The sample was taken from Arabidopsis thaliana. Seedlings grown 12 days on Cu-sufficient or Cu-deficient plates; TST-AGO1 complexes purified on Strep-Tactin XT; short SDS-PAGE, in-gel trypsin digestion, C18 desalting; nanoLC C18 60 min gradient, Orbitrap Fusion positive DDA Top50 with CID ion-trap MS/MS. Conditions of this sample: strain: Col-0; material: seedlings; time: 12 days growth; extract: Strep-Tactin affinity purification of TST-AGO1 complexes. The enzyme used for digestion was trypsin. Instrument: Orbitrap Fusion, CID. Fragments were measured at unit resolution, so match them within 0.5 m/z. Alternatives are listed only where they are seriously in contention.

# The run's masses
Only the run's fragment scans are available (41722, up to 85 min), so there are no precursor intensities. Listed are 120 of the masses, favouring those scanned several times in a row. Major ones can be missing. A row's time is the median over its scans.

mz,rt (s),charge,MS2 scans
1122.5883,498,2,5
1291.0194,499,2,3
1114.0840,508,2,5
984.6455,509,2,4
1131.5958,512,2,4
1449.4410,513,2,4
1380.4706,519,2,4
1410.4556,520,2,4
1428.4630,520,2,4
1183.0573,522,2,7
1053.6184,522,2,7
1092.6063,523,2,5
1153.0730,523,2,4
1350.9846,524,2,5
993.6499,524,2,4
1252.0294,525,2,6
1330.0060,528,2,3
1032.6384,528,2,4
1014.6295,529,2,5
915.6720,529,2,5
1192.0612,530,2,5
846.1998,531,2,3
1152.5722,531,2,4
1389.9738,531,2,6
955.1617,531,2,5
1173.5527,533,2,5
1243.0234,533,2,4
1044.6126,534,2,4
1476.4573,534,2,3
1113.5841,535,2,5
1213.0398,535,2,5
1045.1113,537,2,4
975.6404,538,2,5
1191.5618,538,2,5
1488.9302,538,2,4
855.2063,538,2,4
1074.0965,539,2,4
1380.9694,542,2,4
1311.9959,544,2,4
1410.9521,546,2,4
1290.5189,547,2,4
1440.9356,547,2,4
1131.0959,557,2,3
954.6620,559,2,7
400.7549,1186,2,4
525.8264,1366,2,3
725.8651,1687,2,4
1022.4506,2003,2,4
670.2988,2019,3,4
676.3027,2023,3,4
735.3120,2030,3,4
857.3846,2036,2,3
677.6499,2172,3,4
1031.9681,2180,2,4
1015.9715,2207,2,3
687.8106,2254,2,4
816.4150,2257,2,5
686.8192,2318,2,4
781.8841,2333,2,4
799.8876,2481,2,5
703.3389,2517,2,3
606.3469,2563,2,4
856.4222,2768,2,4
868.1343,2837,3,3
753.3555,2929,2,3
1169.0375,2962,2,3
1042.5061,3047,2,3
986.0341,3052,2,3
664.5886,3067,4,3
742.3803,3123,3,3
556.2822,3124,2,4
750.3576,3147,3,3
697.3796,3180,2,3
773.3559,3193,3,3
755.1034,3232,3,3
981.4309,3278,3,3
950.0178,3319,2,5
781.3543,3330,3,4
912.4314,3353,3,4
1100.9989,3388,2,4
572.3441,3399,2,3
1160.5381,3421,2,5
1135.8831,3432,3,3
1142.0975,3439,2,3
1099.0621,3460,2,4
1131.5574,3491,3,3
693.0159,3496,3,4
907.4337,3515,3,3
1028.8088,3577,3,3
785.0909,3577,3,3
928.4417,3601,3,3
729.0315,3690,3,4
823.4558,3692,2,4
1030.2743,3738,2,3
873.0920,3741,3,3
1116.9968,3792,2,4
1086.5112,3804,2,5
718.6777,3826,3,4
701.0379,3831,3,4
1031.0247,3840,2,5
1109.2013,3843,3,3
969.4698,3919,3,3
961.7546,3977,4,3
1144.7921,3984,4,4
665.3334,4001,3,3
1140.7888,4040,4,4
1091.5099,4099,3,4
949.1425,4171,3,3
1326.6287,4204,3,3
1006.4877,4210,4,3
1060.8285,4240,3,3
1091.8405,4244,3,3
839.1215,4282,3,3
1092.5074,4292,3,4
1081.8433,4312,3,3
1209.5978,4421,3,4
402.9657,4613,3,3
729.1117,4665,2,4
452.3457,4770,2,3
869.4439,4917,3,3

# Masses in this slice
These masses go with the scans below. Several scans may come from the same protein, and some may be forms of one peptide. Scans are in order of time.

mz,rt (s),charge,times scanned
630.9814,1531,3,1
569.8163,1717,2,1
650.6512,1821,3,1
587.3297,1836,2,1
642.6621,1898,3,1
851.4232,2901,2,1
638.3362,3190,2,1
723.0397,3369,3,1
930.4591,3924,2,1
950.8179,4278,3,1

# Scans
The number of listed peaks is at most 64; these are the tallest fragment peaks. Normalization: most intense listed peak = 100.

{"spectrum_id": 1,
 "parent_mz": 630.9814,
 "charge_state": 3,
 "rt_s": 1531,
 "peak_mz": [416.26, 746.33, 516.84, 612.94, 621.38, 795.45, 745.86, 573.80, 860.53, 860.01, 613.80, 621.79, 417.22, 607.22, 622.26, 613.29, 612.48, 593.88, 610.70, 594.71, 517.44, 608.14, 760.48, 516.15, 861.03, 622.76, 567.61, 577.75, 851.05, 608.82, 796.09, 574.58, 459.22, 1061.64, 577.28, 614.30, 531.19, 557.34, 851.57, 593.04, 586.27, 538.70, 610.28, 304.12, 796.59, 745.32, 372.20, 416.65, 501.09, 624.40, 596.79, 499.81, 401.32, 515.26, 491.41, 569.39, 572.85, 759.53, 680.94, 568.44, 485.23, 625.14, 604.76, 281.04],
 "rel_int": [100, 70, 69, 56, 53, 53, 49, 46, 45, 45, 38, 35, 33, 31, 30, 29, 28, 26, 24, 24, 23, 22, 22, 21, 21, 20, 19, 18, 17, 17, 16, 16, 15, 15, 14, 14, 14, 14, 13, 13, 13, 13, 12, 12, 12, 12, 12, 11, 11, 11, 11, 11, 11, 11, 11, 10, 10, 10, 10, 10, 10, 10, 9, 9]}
Peptide: ATEVMRQEDAEDLQKK, 99%
Protein: Signal recognition particle subunit SRP54, chloroplastic (FFC, P37107)
Matched peaks:
416.26,y7 2+
746.33,y12 2+
795.45,y13 2+
573.80,y14 3+
860.01,y14 2+
621.79,b11-H2O 2+
760.48,y6
538.70,y9 2+
401.32,b4
625.14,prec-H2O 3+

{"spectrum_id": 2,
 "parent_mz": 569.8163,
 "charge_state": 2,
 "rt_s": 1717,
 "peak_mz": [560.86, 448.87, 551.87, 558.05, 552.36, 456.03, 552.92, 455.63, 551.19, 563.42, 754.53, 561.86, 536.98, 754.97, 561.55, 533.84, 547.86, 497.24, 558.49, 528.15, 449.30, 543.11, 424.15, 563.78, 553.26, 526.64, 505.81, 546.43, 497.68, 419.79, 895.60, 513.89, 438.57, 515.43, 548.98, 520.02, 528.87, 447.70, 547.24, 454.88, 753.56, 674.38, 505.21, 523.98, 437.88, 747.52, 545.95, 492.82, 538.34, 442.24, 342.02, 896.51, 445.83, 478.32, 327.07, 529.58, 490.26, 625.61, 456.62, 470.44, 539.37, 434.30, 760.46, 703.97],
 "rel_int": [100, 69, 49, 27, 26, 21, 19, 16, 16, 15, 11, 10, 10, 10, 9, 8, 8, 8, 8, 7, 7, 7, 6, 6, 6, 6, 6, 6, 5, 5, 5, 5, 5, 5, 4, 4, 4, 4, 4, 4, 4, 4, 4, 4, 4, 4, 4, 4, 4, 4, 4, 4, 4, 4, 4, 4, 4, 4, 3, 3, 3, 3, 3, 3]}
Peptide: no peptide assigned

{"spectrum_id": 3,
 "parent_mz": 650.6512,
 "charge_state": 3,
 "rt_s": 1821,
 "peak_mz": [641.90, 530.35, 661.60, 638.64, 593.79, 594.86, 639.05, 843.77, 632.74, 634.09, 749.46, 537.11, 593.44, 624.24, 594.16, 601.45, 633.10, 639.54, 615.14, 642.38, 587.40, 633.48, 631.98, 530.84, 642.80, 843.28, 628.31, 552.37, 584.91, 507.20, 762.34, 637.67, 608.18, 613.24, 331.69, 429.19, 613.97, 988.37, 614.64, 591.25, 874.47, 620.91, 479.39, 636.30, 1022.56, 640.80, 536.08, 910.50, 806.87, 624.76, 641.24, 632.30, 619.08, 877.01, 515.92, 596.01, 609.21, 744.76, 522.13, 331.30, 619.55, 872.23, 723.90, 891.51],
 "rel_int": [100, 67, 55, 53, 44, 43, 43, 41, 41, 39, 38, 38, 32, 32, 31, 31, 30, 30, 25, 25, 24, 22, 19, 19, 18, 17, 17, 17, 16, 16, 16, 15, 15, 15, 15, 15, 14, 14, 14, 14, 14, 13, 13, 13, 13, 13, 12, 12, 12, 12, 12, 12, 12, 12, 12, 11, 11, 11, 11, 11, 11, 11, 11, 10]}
Peptide: NRTDYVPAAAETPSTSNR, 90%
Protein: Probable transcriptional regulator SLK2 (SLK2, Q94BP0)
Matched peaks:
530.35,b10 2+
661.60,y6
749.46,b6
601.45,y12 2+
762.34,y7
988.37,b9
632.30,b5-H2O
331.30,y6 2+
891.51,y8

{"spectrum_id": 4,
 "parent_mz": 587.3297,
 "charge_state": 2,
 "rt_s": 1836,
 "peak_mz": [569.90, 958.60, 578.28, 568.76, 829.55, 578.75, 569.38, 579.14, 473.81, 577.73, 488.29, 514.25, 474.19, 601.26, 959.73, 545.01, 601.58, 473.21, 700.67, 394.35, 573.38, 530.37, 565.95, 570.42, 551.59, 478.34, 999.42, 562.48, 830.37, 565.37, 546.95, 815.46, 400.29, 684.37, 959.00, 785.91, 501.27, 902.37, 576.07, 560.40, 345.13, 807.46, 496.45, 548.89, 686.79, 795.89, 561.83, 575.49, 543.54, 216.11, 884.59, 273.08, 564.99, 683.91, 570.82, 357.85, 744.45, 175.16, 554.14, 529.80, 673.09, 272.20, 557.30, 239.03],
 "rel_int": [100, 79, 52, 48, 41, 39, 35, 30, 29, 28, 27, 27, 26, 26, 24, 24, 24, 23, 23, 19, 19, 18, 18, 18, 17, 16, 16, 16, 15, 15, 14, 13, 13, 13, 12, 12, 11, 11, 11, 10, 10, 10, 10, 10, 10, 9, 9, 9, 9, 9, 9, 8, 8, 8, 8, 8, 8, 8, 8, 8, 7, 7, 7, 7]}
Peptide: SKEEVIEIAR, 99%
Protein: 2-isopropylmalate synthase 2, chloroplastic (IPMS2, Q9C550)
Matched peaks:
958.60,y8
578.28,prec-H2O 2+
829.55,y7
488.29,y4
474.19,b4
601.26,y5
700.67,y6
573.38,b5
999.42,b9
830.37,y7 iso1
815.46,b7
345.13,b3
216.11,b2
175.16,y1

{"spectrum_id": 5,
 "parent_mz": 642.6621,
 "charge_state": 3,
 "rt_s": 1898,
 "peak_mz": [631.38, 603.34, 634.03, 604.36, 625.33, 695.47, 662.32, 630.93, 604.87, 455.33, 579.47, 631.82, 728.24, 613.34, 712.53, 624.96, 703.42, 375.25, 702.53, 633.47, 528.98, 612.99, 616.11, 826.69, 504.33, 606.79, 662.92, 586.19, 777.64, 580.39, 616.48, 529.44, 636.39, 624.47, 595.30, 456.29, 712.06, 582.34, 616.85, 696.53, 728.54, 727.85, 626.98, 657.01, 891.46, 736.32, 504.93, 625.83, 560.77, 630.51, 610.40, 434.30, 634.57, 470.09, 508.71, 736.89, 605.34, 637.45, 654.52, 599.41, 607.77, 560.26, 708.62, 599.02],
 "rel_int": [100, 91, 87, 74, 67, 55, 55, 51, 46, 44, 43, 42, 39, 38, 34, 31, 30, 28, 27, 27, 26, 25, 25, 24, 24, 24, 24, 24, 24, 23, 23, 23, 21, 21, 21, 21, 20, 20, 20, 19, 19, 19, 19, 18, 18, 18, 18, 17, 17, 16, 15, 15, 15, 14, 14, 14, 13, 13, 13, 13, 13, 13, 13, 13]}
Peptide: RGQIPGGNSNGDAVVEVEK, 90%
Protein: DEAD-box ATP-dependent RNA helicase 8 (RH8, Q8RXK6)
Matched peaks:
603.34,y5
662.32,b14 2+
630.93,y12 2+
455.33,b4
375.25,y3
702.53,y6
612.99,b13 2+
504.33,y4
712.06,b15 2+
736.32,y15 2+
434.30,b9 2+

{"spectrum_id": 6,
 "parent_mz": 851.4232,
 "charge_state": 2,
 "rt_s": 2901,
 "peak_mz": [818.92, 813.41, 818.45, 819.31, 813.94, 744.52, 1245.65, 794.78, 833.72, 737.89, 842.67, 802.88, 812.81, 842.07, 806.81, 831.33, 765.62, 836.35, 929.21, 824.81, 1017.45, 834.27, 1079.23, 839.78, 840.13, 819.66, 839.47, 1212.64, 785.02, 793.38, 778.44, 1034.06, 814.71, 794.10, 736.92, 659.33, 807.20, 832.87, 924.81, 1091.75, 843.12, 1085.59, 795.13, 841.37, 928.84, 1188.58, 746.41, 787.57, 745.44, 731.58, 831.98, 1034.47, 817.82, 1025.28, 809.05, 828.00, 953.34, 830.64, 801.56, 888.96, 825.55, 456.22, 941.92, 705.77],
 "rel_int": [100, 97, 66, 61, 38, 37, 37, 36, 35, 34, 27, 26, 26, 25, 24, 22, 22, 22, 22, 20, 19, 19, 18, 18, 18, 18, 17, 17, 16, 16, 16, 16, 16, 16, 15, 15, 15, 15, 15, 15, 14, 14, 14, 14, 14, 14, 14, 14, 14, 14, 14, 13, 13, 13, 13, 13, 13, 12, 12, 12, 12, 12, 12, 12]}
Peptide: ITELGYSC(+57.02)FYIHAK, 90%
Protein: DEAD-box ATP-dependent RNA helicase 8 (RH8, Q8RXK6) (or a close relative)
Matched peaks:
744.52,y12 2+
1245.65,y10
794.78,y13 2+
842.67,prec-H2O 2+
778.44,y6
659.33,b6-H2O
1188.58,y9
746.41,b7-H2O

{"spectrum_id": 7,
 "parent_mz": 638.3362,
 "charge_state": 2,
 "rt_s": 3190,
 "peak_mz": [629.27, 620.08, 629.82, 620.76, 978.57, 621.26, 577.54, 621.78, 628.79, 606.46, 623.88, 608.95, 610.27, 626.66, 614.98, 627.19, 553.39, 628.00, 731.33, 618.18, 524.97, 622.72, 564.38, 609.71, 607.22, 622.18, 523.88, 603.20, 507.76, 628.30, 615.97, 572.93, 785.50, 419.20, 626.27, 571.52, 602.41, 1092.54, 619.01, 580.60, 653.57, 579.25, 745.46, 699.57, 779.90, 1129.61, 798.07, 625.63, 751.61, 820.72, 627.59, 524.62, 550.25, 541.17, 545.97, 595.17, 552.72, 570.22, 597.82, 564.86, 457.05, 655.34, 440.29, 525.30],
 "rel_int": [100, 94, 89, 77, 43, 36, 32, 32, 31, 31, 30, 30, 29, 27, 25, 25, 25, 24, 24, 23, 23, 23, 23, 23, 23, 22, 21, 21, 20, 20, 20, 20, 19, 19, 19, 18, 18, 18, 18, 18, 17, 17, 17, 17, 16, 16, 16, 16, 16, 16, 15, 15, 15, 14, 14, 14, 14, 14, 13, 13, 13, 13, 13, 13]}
Peptide: LAIDLEAMGTGGK, 99%
Protein: Vacuolar membrane protease (At5g20655, Q0WVZ7)
Matched peaks:
629.27,prec-H2O 2+
978.57,y10
419.20,y5
1129.61,b12
550.25,y6
655.34,b6

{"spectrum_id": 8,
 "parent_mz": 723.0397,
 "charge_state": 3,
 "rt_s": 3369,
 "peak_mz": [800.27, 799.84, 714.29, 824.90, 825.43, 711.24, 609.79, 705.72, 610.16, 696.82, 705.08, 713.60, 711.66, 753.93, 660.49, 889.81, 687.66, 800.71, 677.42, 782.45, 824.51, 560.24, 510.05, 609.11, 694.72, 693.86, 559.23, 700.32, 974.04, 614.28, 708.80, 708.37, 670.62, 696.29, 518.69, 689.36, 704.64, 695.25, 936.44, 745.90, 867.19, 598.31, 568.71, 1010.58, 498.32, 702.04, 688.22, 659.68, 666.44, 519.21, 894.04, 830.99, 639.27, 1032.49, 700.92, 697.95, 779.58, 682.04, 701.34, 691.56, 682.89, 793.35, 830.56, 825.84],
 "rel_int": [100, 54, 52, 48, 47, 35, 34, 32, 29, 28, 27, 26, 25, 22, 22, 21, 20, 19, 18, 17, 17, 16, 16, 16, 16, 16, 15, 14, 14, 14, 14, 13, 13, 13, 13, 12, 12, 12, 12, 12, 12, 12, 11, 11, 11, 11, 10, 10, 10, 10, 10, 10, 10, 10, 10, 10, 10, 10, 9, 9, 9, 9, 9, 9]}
Peptide: no reliable match

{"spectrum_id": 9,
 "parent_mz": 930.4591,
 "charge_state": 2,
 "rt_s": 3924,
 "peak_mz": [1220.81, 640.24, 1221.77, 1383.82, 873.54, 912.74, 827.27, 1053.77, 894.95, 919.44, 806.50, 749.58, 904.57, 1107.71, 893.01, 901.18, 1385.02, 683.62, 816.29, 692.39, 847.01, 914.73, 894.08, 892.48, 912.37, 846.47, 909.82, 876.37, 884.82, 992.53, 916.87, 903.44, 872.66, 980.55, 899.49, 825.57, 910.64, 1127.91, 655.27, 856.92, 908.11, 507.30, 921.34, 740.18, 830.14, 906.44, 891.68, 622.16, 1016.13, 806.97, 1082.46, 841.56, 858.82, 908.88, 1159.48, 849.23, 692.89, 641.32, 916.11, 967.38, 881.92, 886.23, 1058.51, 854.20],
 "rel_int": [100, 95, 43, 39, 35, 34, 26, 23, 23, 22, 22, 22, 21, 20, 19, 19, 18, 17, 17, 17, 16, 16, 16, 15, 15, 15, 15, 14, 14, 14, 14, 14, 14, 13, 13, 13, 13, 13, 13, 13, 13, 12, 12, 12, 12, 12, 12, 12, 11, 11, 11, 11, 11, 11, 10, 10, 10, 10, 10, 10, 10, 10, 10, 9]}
Peptide: VFGGLFKQETIYIDDD, 90%
Protein: Protein PLASTID TRANSCRIPTIONALLY ACTIVE 16, chloroplastic (PTAC16, Q9STF2)
Matched peaks:
1220.81,b11
640.24,y5
1221.77,b11 iso1
1383.82,b12
749.58,b7
1107.71,b10
641.32,y5 iso1

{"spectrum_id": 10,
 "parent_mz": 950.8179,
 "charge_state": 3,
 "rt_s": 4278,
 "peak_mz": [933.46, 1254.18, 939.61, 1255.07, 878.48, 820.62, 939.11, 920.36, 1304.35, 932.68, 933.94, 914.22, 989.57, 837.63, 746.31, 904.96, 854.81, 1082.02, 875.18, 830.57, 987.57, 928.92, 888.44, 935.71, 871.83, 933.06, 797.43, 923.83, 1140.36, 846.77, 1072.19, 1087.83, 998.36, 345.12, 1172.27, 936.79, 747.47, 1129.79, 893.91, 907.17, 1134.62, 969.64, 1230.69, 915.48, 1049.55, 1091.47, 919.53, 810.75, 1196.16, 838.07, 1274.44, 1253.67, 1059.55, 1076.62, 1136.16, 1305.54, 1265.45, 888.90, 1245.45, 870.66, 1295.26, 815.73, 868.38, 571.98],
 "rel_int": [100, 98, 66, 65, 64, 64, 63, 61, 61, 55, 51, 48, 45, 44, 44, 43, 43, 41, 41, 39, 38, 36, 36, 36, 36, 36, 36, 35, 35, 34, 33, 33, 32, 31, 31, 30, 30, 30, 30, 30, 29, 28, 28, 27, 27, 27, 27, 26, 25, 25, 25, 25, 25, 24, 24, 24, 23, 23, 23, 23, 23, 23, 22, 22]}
Peptide: DISSGLSWNKLGSQFATAIQNASETPK, 90%
Protein: Protein PLASTID TRANSCRIPTIONALLY ACTIVE 16, chloroplastic (PTAC16, Q9STF2)
Matched peaks:
1304.35,b25 2+
932.68,b18 2+
746.31,y7
987.57,y9
846.77,b16 2+
345.12,y3
969.64,y9-H2O
1230.69,y12
810.75,b15 2+ or y23-H2O 3+
1196.16,y22 2+
1253.67,b24 2+
1295.26,b25-H2O 2+

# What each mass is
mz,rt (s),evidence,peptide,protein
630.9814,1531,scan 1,ATEVMRQEDAEDLQKK,FFC
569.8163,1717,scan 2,no label,-
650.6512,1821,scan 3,NRTDYVPAAAETPSTSNR,SLK2
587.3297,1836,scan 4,SKEEVIEIAR,IPMS2
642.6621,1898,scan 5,RGQIPGGNSNGDAVVEVEK,RH8
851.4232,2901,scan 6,ITELGYSC(+57.02)FYIHAK,RH8 (or a close relative)
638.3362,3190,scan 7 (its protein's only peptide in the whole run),LAIDLEAMGTGGK,Vacuolar membrane protease (Q0WVZ7) (rests on one peptide)
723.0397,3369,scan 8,no label,-
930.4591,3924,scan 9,VFGGLFKQETIYIDDD,PTAC16
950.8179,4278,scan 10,DISSGLSWNKLGSQFATAIQNASETPK,PTAC16

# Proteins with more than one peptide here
- Scans 5 and 6: 2 peptides of DEAD-box ATP-dependent RNA helicase 8 (RH8, Q8RXK6). These scans cover residues 75-93 and 388-401 of its 505 residues. 1 of the peptides could also come from a close relative.
- Scans 9 and 10: 2 peptides of Protein PLASTID TRANSCRIPTIONALLY ACTIVE 16, chloroplastic (PTAC16, Q9STF2). These scans cover residues 420-446 and 495-510 of its 510 residues.